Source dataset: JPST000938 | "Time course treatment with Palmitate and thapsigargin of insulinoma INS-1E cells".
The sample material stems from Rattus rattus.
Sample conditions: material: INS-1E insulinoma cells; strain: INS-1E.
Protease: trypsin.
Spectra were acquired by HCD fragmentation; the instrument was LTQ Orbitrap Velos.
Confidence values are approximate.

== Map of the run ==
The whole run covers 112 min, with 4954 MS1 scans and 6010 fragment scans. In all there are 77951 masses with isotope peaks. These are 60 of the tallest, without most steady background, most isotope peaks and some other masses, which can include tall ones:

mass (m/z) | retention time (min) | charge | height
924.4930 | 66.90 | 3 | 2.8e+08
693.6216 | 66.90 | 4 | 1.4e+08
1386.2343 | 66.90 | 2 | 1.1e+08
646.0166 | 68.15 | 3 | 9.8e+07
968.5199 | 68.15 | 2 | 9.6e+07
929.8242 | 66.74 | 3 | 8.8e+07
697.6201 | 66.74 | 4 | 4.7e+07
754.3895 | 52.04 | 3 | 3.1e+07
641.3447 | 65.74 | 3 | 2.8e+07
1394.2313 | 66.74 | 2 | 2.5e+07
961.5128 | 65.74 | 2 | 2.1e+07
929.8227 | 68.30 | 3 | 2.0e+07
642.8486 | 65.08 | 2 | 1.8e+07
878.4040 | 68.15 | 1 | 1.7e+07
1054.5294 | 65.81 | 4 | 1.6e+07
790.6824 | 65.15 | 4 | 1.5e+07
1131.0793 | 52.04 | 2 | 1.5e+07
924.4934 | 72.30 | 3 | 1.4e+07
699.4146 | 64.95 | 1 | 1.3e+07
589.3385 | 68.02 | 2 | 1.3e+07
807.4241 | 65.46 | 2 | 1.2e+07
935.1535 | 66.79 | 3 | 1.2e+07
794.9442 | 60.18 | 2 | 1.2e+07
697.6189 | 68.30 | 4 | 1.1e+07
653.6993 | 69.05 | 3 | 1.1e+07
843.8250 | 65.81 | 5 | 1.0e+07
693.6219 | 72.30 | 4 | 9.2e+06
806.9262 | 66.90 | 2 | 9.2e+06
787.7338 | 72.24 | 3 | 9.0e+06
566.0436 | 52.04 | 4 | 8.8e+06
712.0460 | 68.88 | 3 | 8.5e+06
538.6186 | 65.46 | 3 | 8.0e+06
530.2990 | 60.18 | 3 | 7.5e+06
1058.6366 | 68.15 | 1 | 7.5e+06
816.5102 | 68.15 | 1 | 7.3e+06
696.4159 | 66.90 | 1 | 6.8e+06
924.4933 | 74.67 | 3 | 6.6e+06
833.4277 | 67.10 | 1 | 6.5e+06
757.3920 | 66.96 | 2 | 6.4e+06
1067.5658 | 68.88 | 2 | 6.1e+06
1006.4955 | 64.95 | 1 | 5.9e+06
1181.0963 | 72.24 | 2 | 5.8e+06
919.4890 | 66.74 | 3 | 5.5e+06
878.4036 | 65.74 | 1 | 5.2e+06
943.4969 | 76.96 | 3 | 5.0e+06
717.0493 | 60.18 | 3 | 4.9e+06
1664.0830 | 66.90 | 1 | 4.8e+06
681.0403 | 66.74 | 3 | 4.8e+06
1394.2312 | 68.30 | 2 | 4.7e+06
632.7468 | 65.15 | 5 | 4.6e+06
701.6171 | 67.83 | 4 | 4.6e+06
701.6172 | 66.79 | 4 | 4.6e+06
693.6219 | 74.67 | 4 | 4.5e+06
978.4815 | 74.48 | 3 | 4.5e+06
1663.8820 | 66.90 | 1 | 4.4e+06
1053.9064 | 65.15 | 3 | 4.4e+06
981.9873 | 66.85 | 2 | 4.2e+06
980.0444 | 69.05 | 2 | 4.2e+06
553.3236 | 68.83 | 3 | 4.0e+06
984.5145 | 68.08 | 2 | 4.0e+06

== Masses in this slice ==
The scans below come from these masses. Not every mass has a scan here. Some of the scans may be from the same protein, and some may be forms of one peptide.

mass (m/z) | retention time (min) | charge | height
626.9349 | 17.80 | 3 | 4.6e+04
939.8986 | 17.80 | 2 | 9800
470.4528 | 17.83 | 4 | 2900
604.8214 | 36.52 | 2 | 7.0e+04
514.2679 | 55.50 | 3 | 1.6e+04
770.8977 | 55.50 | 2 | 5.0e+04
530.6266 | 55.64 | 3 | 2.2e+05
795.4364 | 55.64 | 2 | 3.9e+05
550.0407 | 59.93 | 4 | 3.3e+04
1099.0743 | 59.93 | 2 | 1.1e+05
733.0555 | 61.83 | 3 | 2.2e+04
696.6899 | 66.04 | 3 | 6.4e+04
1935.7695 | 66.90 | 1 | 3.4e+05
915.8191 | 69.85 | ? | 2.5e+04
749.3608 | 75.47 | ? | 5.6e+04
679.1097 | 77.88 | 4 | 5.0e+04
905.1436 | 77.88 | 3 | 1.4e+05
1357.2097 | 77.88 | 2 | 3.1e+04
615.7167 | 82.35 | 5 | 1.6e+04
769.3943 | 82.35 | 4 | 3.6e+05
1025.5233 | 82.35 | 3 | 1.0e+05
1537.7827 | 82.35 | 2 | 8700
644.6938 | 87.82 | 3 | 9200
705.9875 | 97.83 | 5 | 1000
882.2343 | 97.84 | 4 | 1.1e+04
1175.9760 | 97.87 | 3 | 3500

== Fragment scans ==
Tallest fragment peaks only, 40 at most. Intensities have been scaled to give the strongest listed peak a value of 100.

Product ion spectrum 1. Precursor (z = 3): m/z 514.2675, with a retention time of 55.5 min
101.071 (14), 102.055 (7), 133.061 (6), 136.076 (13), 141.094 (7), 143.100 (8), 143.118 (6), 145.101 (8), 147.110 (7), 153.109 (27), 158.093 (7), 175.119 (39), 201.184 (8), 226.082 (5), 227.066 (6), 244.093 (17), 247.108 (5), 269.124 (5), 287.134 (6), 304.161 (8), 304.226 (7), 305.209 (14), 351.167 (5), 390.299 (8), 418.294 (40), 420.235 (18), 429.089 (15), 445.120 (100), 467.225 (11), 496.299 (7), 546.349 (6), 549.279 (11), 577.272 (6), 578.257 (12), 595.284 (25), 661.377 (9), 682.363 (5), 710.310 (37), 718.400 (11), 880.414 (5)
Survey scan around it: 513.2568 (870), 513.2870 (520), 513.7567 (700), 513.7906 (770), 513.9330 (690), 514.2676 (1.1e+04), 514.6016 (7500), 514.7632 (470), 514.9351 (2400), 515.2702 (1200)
Fragment assignments: imm Q 101.07 | imm E 102.06 | imm Y 136.08 | y1-NH3 158.09 | y1 175.12 | int. QD 244.09 | y2-NH3 287.13 | y2 304.16 | intact tag 305.21 | a1 390.30 | b1 418.29 | y3 467.23 | b2 546.35 | y4-H2O 577.27 | y4-NH3 578.26 | y4 595.28 | b3 661.38 | y5 710.31 | b4 718.40 | y7 880.41
Proposed peptides:
- [+304.2054]-LQDGLDQYER (almost certain)

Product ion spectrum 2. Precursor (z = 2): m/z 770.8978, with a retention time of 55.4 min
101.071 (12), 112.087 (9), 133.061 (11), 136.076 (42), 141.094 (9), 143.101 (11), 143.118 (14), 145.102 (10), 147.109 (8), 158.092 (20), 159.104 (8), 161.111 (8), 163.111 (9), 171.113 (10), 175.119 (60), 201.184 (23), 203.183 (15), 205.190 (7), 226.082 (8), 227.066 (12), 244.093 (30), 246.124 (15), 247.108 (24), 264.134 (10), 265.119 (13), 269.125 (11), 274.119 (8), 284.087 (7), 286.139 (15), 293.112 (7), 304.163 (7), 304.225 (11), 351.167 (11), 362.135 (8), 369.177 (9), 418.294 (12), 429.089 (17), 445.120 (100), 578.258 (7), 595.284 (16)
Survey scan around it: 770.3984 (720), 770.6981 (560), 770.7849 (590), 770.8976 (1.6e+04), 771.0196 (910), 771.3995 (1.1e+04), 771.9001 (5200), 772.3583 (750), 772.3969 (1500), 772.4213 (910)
Same neutral mass as scan 1, in a different charge state and at about the same time. Shared peaks include scan 1's b1, y1, y2 and y4.
Fragment assignments: imm Q 101.07 | imm R-NH3 112.09 | imm Y 136.08 | y1-NH3 158.09 | y1 175.12 | int. DGL 286.14 | y2 304.16 | b1 418.29 | y4-NH3 578.26 | y4 595.28
Proposed peptides:
- [+304.2054]-LQDGLDQYER (highly likely)

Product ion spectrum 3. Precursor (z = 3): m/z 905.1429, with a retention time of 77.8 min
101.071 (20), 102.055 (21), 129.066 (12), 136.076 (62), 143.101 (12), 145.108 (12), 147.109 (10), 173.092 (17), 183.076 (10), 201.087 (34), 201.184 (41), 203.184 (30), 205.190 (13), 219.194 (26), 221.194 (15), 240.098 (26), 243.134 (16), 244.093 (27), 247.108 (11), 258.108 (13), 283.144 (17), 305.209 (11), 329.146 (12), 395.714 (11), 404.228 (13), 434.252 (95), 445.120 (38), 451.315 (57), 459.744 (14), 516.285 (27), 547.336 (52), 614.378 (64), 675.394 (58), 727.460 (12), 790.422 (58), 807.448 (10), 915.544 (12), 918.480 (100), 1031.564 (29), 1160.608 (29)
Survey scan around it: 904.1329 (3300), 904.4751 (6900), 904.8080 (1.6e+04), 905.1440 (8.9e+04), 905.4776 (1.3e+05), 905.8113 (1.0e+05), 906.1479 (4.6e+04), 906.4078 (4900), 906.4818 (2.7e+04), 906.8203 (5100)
Fragment assignments: imm Q 101.07 | imm E 102.06 | imm Y 136.08 | int. EA-CO 173.09 | int. EA-H2O 183.08 | int. EA 201.09 | int. EQ-H2O 240.10 | int. LE 243.13 | int. QD 244.09 | int. EQ 258.11 | intact tag 305.21 | int. AEQ 329.15 | b1 434.25 | y1 451.32 | b2 547.34 | y2 614.38 | b3 675.39 | y3 727.46 | b4 790.42 | y5 915.54 | b5 918.48 | b6 1031.56 | b7 1160.61
Proposed peptides:
- [+304.2054]-ELQDQLEAEQYFSTLYK[+304.2054] (almost certain)

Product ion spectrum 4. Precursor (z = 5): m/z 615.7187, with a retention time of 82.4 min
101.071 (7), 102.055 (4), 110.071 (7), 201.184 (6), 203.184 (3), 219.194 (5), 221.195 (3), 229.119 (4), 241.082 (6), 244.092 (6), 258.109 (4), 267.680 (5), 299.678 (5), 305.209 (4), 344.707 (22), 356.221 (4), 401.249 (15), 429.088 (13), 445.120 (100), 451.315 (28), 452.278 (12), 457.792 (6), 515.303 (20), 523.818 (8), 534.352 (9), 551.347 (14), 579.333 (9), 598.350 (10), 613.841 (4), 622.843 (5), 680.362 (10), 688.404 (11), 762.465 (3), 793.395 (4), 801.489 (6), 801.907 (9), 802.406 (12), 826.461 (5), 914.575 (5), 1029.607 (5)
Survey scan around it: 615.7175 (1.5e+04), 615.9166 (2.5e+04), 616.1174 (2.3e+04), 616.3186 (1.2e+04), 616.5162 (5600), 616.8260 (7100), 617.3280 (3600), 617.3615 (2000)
Fragment assignments: imm Q 101.07 | imm E 102.06 | imm H 110.07 | int. LD 229.12 | int. DQ 244.09 | int. QE 258.11 | y2-CH4SO++ 267.68 | y2++ 299.68 | intact tag 305.21 | b3++ 344.71 | y3++ 356.22 | b4++ 401.25 | y1 451.32 | b1 452.28 | b5++ 457.79 | b6++ 515.30 | y2-CH4SO 534.35 | b2 551.35 | b7++ 579.33 | y2 598.35 | b8-H2O++ 613.84 | b8++ 622.84 | b9++ 680.36 | b3 688.40 | y4-CH4SO 762.47 | b11-NH3++ 793.40 | b4 801.49 | b11++ 801.91 | b11++ M+1 802.41 | y4 826.46 | b5 914.58 | b6 1029.61
Proposed peptides:
- [+304.2054]-FVHLLDQSDQDFQEELDLM[+15.9949]K[+304.2054] (almost certain)

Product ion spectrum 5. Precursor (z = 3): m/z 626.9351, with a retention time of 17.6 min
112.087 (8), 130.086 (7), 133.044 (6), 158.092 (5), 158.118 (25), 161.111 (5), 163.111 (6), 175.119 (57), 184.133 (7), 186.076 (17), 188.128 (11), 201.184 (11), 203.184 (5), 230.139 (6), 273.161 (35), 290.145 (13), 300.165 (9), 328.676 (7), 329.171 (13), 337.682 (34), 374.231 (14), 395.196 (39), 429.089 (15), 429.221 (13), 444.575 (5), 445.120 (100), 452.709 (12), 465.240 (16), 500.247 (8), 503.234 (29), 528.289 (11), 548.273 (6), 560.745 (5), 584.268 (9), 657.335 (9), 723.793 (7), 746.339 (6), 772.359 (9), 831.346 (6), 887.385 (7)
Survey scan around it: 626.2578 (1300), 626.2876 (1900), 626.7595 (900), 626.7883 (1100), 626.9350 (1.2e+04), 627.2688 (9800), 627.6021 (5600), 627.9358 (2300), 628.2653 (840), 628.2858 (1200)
Fragment assignments: imm R-NH3 112.09 | imm C(cam) 133.04 | y1-NH3 158.09 | y1 175.12 | y4++ 273.16 | y2 290.15 | y5-H2O++ 328.68 | y5-NH3++ 329.17 | y5++ 337.68 | y6++ 395.20 | y3-NH3 429.22 | y7++ 452.71 | b1 465.24 | int. DEVR 500.25 | y8++ 503.23 | y4-NH3 528.29 | b2-CH4SO 548.27 | y9++ 560.75 | y5-NH3 657.34 | y6-NH3 772.36 | y7-NH3 887.39
Proposed peptides:
- [+304.2054]-C[+57.0215]M[+15.9949]M[+15.9949]DTDDEVRDR (almost certain)

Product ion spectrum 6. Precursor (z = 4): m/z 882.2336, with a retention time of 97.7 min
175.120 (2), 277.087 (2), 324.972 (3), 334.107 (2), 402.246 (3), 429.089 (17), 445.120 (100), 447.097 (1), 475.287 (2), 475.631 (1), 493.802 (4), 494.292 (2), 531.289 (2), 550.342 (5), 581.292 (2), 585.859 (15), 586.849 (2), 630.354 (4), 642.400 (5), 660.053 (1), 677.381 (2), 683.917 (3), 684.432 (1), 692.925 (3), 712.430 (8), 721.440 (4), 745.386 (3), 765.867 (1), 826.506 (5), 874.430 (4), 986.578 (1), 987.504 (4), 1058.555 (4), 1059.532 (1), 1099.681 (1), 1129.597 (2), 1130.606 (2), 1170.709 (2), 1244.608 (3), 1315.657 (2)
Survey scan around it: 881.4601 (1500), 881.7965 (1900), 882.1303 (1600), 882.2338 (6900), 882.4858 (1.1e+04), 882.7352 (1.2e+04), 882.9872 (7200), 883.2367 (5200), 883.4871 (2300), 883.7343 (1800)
Fragment assignments: y1 175.12 | int. M[+15.9949]EG 334.11 | y3 402.25 | b6++ 493.80 | y4 531.29 | b7++ 550.34 | b8++ 585.86 | y5 630.35 | b9++ 642.40 | b3 677.38 | b10-H2O++ 683.92 | b10++ 692.93 | b11-H2O++ 712.43 | b11++ 721.44 | y6 745.39 | b13++ 826.51 | y7 874.43 | b6 986.58 | y8 987.50 | y9 1058.56 | b7 1099.68 | y10 1129.60 | y10 M+1 1130.61 | b8 1170.71 | y11 1244.61 | y12 1315.66
Proposed peptides:
- [+304.2054]-TRDPVLLALTGPLLM[+15.9949]EGLADAALEDVENLR (almost certain)

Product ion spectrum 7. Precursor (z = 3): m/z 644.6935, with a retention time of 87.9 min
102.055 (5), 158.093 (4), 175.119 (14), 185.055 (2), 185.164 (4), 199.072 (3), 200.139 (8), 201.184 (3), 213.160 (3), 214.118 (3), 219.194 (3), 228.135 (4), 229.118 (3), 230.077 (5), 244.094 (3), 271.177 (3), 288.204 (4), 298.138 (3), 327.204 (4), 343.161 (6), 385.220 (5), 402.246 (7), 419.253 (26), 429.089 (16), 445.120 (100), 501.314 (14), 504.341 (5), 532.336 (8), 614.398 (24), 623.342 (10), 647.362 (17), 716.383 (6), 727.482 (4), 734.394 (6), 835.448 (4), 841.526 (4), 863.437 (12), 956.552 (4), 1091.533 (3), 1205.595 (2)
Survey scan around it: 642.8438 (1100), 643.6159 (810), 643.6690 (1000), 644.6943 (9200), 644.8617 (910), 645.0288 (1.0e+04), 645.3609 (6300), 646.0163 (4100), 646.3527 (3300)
Fragment assignments: imm E 102.06 | y1-NH3 158.09 | y1 175.12 | int. LV-CO 185.16 | int. NI-CO 200.14 | int. LV 213.16 | int. VN 214.12 | int. NI 228.14 | int. LN[+0.9840] 229.12 | int. DN 230.08 | y2-NH3 271.18 | y2 288.20 | int. LVN 327.20 | int. IDN 343.16 | y3-NH3 385.22 | y3 402.25 | b1 419.25 | y4 501.31 | a2 504.34 | b2 532.34 | y5 614.40 | b3 647.36 | b4-H2O 716.38 | y6 727.48 | b4 734.39 | a5 835.45 | y7 841.53 | b5 863.44 | y8 956.55 | b8 1205.60
Proposed peptides:
- [+304.2054]-NLN[+0.9840]SEIDNILVNLR (almost certain)

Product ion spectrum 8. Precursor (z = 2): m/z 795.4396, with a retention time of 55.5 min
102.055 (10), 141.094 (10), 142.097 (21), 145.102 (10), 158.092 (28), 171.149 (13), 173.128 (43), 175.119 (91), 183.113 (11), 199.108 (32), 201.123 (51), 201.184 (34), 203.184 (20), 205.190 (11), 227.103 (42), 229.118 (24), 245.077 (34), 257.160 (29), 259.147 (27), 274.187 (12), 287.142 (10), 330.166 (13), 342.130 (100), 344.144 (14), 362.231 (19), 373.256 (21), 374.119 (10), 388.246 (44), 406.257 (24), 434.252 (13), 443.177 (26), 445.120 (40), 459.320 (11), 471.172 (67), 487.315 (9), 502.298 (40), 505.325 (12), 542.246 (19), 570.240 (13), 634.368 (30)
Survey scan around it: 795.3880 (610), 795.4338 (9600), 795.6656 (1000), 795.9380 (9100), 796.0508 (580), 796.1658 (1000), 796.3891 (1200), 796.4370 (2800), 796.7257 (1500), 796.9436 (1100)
Fragment assignments: imm E 102.06 | y1-NH3 158.09 | y1 175.12 | y2-NH3 257.16 | y2 274.19 | int. PED 342.13 | int. DEV 344.14 | y3 373.26 | int. EDE 374.12 | b1 406.26 | int. PEDE 471.17 | b2-H2O 487.32 | y4 502.30 | b2 505.33 | int. PEDEV 570.24 | b3 634.37
Proposed peptides:
- [+304.2054]-TVEIPEDEVVR (almost certain)

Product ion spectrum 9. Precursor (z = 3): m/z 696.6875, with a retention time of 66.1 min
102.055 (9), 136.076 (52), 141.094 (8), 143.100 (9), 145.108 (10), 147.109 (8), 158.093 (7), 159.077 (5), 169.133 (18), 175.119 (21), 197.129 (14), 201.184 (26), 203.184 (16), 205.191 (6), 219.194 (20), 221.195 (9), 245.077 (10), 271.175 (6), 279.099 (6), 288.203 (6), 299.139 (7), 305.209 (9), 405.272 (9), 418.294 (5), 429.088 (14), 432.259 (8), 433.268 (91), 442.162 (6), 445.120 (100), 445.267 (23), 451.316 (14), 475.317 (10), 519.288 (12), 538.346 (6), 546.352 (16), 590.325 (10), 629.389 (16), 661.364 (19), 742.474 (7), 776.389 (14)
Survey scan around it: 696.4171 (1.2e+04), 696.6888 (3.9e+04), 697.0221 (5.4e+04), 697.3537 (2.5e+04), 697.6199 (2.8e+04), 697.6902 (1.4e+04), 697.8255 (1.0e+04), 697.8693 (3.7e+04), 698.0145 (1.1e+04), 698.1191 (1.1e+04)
Fragment assignments: imm E 102.06 | imm Y 136.08 | y1-NH3 158.09 | int. AS 159.08 | int. PV-CO 169.13 | y1 175.12 | int. PV 197.13 | int. DE 245.08 | y2-NH3 271.18 | int. YD 279.10 | y2 288.20 | intact tag 305.21 | a1 405.27 | y4 432.26 | b1 433.27 | int. YYD 442.16 | y5 519.29 | y6 590.33 | b3 629.39 | y7 661.36 | y8 776.39
Proposed peptides:
- [+304.2054]-QPVYYDELDAASGSLR (almost certain)

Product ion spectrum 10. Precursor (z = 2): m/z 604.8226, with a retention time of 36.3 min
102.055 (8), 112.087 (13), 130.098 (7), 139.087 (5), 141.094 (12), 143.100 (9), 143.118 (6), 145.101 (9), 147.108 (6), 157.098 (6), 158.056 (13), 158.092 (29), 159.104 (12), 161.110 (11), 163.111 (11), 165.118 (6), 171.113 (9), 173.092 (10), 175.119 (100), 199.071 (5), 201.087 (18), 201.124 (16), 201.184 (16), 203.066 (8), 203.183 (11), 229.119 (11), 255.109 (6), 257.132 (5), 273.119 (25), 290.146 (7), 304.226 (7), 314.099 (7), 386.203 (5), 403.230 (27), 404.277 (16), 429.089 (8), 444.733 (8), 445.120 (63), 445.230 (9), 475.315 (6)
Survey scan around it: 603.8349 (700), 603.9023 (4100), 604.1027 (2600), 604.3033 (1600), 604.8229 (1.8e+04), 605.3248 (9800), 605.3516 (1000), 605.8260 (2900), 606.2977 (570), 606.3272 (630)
Fragment assignments: imm E 102.06 | imm R-NH3 112.09 | y1-NH3 158.09 | y1 175.12 | y2-NH3 273.12 | y2 290.15 | y3-NH3 386.20 | y3 403.23 | b1 404.28 | b2 475.32
Proposed peptides:
- [+304.2054]-VAESDLDR (almost certain)

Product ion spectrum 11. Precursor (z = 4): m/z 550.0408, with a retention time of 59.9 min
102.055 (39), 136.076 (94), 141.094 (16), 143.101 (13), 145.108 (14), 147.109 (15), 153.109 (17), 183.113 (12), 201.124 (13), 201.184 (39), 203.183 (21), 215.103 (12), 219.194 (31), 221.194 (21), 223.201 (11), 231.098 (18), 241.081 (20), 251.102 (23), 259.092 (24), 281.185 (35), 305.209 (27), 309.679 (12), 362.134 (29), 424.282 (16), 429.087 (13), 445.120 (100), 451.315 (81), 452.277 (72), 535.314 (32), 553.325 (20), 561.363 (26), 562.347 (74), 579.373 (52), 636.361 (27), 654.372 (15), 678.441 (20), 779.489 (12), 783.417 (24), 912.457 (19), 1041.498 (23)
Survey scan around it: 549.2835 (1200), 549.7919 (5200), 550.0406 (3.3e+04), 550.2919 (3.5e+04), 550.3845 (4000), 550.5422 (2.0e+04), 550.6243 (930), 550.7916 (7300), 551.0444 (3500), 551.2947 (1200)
Fragment assignments: imm E 102.06 | imm Y 136.08 | int. TV-H2O 183.11 | int. TV 201.12 | int. VD 215.10 | int. TE 231.10 | int. EE-H2O 241.08 | int. EE 259.09 | intact tag 305.21 | a1 424.28 | y1 451.32 | b1 452.28 | b2-H2O 535.31 | b2 553.33 | y2-H2O 561.36 | y2-NH3 562.35 | y2 579.37 | b3-H2O 636.36 | b3 654.37 | y3 678.44 | y4 779.49 | b4 783.42 | b5 912.46 | b6 1041.50
Proposed peptides:
- [+304.2054]-FTTEEEVDYTVQK[+304.2054] (almost certain)

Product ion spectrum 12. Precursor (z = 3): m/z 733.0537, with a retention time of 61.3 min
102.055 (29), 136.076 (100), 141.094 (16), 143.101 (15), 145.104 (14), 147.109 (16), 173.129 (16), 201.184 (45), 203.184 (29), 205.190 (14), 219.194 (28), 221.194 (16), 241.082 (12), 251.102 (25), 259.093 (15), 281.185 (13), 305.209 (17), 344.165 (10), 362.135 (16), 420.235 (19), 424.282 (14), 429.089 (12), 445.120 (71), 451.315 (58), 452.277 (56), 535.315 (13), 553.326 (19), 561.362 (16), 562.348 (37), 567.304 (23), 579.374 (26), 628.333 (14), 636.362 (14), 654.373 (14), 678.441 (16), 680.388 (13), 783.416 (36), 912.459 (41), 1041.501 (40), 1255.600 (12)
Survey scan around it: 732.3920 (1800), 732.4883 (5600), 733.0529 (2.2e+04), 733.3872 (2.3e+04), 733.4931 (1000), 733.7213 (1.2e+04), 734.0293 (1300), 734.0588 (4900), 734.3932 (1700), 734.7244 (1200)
The same neutral mass as scan 11, at another charge. The peaks in common include that scan's b2, b3, b4, b5, b6, y1, y2 and y3.
Fragment assignments: imm E 102.06 | imm Y 136.08 | int. EE-H2O 241.08 | int. EE 259.09 | intact tag 305.21 | a1 424.28 | y1 451.32 | b1 452.28 | b2-H2O 535.32 | b2 553.33 | y2-H2O 561.36 | y2-NH3 562.35 | y2 579.37 | b3-H2O 636.36 | b3 654.37 | y3 678.44 | b4 783.42 | b5 912.46 | b6 1041.50 | b8 1255.60
Proposed peptides:
- [+304.2054]-FTTEEEVDYTVQK[+304.2054] (almost certain)

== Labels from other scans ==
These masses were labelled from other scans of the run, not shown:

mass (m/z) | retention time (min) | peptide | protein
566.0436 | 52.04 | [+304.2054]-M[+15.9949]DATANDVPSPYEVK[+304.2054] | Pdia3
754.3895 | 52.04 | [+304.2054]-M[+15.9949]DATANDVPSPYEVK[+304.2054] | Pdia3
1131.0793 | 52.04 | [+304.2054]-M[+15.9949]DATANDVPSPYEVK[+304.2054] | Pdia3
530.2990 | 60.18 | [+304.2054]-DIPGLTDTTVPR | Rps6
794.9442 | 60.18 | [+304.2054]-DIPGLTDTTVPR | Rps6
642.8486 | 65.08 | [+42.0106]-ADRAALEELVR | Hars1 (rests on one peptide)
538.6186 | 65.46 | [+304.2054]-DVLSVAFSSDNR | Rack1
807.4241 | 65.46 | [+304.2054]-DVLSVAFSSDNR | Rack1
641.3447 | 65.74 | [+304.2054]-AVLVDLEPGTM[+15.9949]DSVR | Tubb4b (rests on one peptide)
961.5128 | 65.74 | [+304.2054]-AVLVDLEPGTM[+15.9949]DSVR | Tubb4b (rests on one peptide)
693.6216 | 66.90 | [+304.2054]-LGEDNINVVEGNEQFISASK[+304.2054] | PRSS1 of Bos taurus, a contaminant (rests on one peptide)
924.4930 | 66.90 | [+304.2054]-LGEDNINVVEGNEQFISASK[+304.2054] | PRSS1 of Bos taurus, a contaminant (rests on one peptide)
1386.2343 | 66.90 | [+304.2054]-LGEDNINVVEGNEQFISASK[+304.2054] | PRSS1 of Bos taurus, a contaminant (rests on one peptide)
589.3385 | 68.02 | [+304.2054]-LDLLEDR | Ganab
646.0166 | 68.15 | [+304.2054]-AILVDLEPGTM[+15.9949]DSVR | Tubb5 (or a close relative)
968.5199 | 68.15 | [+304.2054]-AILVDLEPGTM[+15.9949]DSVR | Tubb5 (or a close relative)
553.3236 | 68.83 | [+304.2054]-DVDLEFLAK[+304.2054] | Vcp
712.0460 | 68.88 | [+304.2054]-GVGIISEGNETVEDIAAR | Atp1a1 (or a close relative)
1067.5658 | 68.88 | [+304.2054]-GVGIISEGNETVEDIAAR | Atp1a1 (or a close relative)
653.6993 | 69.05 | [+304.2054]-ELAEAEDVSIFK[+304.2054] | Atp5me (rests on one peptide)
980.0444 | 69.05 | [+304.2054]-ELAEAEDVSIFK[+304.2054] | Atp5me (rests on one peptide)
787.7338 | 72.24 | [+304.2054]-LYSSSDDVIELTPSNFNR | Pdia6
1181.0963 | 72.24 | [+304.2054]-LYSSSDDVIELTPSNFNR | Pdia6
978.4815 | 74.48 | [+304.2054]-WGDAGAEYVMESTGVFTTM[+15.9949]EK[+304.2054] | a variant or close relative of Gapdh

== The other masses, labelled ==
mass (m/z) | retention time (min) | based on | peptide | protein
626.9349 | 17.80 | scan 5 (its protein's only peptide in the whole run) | [+304.2054]-C[+57.0215]M[+15.9949]M[+15.9949]DTDDEVRDR | Copg2 (rests on one peptide)
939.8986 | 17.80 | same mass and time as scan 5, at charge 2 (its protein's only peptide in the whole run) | [+304.2054]-C[+57.0215]M[+15.9949]M[+15.9949]DTDDEVRDR | Copg2 (rests on one peptide)
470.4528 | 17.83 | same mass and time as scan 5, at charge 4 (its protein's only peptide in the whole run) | [+304.2054]-C[+57.0215]M[+15.9949]M[+15.9949]DTDDEVRDR | Copg2 (rests on one peptide)
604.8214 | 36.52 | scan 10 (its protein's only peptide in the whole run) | [+304.2054]-VAESDLDR | Elmod2 (rests on one peptide)
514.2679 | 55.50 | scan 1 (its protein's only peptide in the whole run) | [+304.2054]-LQDGLDQYER | Armh3 (rests on one peptide)
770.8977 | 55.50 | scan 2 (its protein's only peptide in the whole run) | [+304.2054]-LQDGLDQYER | Armh3 (rests on one peptide)
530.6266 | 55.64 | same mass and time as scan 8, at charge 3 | [+304.2054]-TVEIPEDEVVR | Mtdh
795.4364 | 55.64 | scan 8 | [+304.2054]-TVEIPEDEVVR | Mtdh
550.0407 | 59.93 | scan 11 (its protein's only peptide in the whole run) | [+304.2054]-FTTEEEVDYTVQK[+304.2054] | Nfs1 (rests on one peptide)
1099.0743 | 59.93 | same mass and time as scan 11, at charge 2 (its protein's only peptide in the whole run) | [+304.2054]-FTTEEEVDYTVQK[+304.2054] | Nfs1 (rests on one peptide)
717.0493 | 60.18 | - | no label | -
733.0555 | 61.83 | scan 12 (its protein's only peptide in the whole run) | [+304.2054]-FTTEEEVDYTVQK[+304.2054] | Nfs1 (rests on one peptide)
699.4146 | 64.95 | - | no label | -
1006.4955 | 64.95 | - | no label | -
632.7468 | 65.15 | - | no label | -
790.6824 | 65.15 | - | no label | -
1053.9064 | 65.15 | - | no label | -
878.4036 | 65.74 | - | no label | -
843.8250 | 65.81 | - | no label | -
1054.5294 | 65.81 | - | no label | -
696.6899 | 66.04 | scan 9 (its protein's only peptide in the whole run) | [+304.2054]-QPVYYDELDAASGSLR | Plekha6 (rests on one peptide)
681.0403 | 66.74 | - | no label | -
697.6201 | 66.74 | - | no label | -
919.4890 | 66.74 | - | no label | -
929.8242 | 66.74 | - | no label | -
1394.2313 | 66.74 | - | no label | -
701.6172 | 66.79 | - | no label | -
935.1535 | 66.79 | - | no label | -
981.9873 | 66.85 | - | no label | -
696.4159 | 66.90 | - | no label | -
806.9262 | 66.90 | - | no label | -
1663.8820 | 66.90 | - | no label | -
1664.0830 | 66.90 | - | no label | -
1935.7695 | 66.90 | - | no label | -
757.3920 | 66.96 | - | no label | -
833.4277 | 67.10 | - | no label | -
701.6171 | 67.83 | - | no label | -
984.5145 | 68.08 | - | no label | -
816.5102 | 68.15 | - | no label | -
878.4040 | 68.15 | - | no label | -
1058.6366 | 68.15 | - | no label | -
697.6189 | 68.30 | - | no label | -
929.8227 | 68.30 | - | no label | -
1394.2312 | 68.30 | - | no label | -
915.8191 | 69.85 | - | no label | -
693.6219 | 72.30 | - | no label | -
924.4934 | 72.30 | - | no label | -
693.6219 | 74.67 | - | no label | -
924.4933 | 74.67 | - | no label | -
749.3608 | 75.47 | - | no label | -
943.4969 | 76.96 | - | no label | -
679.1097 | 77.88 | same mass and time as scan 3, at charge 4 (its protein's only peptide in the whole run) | [+304.2054]-ELQDQLEAEQYFSTLYK[+304.2054] | Rock2 (or a close relative) (rests on one peptide)
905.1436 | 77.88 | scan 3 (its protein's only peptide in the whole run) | [+304.2054]-ELQDQLEAEQYFSTLYK[+304.2054] | Rock2 (or a close relative) (rests on one peptide)
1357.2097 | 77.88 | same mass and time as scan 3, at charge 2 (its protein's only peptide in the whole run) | [+304.2054]-ELQDQLEAEQYFSTLYK[+304.2054] | Rock2 (or a close relative) (rests on one peptide)
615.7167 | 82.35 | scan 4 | [+304.2054]-FVHLLDQSDQDFQEELDLM[+15.9949]K[+304.2054] | Iqgap1
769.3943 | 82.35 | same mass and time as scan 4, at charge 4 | [+304.2054]-FVHLLDQSDQDFQEELDLM[+15.9949]K[+304.2054] | Iqgap1
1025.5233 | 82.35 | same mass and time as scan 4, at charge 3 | [+304.2054]-FVHLLDQSDQDFQEELDLM[+15.9949]K[+304.2054] | Iqgap1
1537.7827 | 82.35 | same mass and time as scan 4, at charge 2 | [+304.2054]-FVHLLDQSDQDFQEELDLM[+15.9949]K[+304.2054] | Iqgap1
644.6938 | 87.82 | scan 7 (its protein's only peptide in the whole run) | [+304.2054]-NLN[+0.9840]SEIDNILVNLR | Hadha (rests on one peptide)
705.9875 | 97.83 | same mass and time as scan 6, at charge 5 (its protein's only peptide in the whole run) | [+304.2054]-TRDPVLLALTGPLLM[+15.9949]EGLADAALEDVENLR | Arhgef11 (rests on one peptide)
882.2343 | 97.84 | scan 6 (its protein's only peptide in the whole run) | [+304.2054]-TRDPVLLALTGPLLM[+15.9949]EGLADAALEDVENLR | Arhgef11 (rests on one peptide)
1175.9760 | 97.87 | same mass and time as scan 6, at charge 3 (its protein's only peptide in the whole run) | [+304.2054]-TRDPVLLALTGPLLM[+15.9949]EGLADAALEDVENLR | Arhgef11 (rests on one peptide)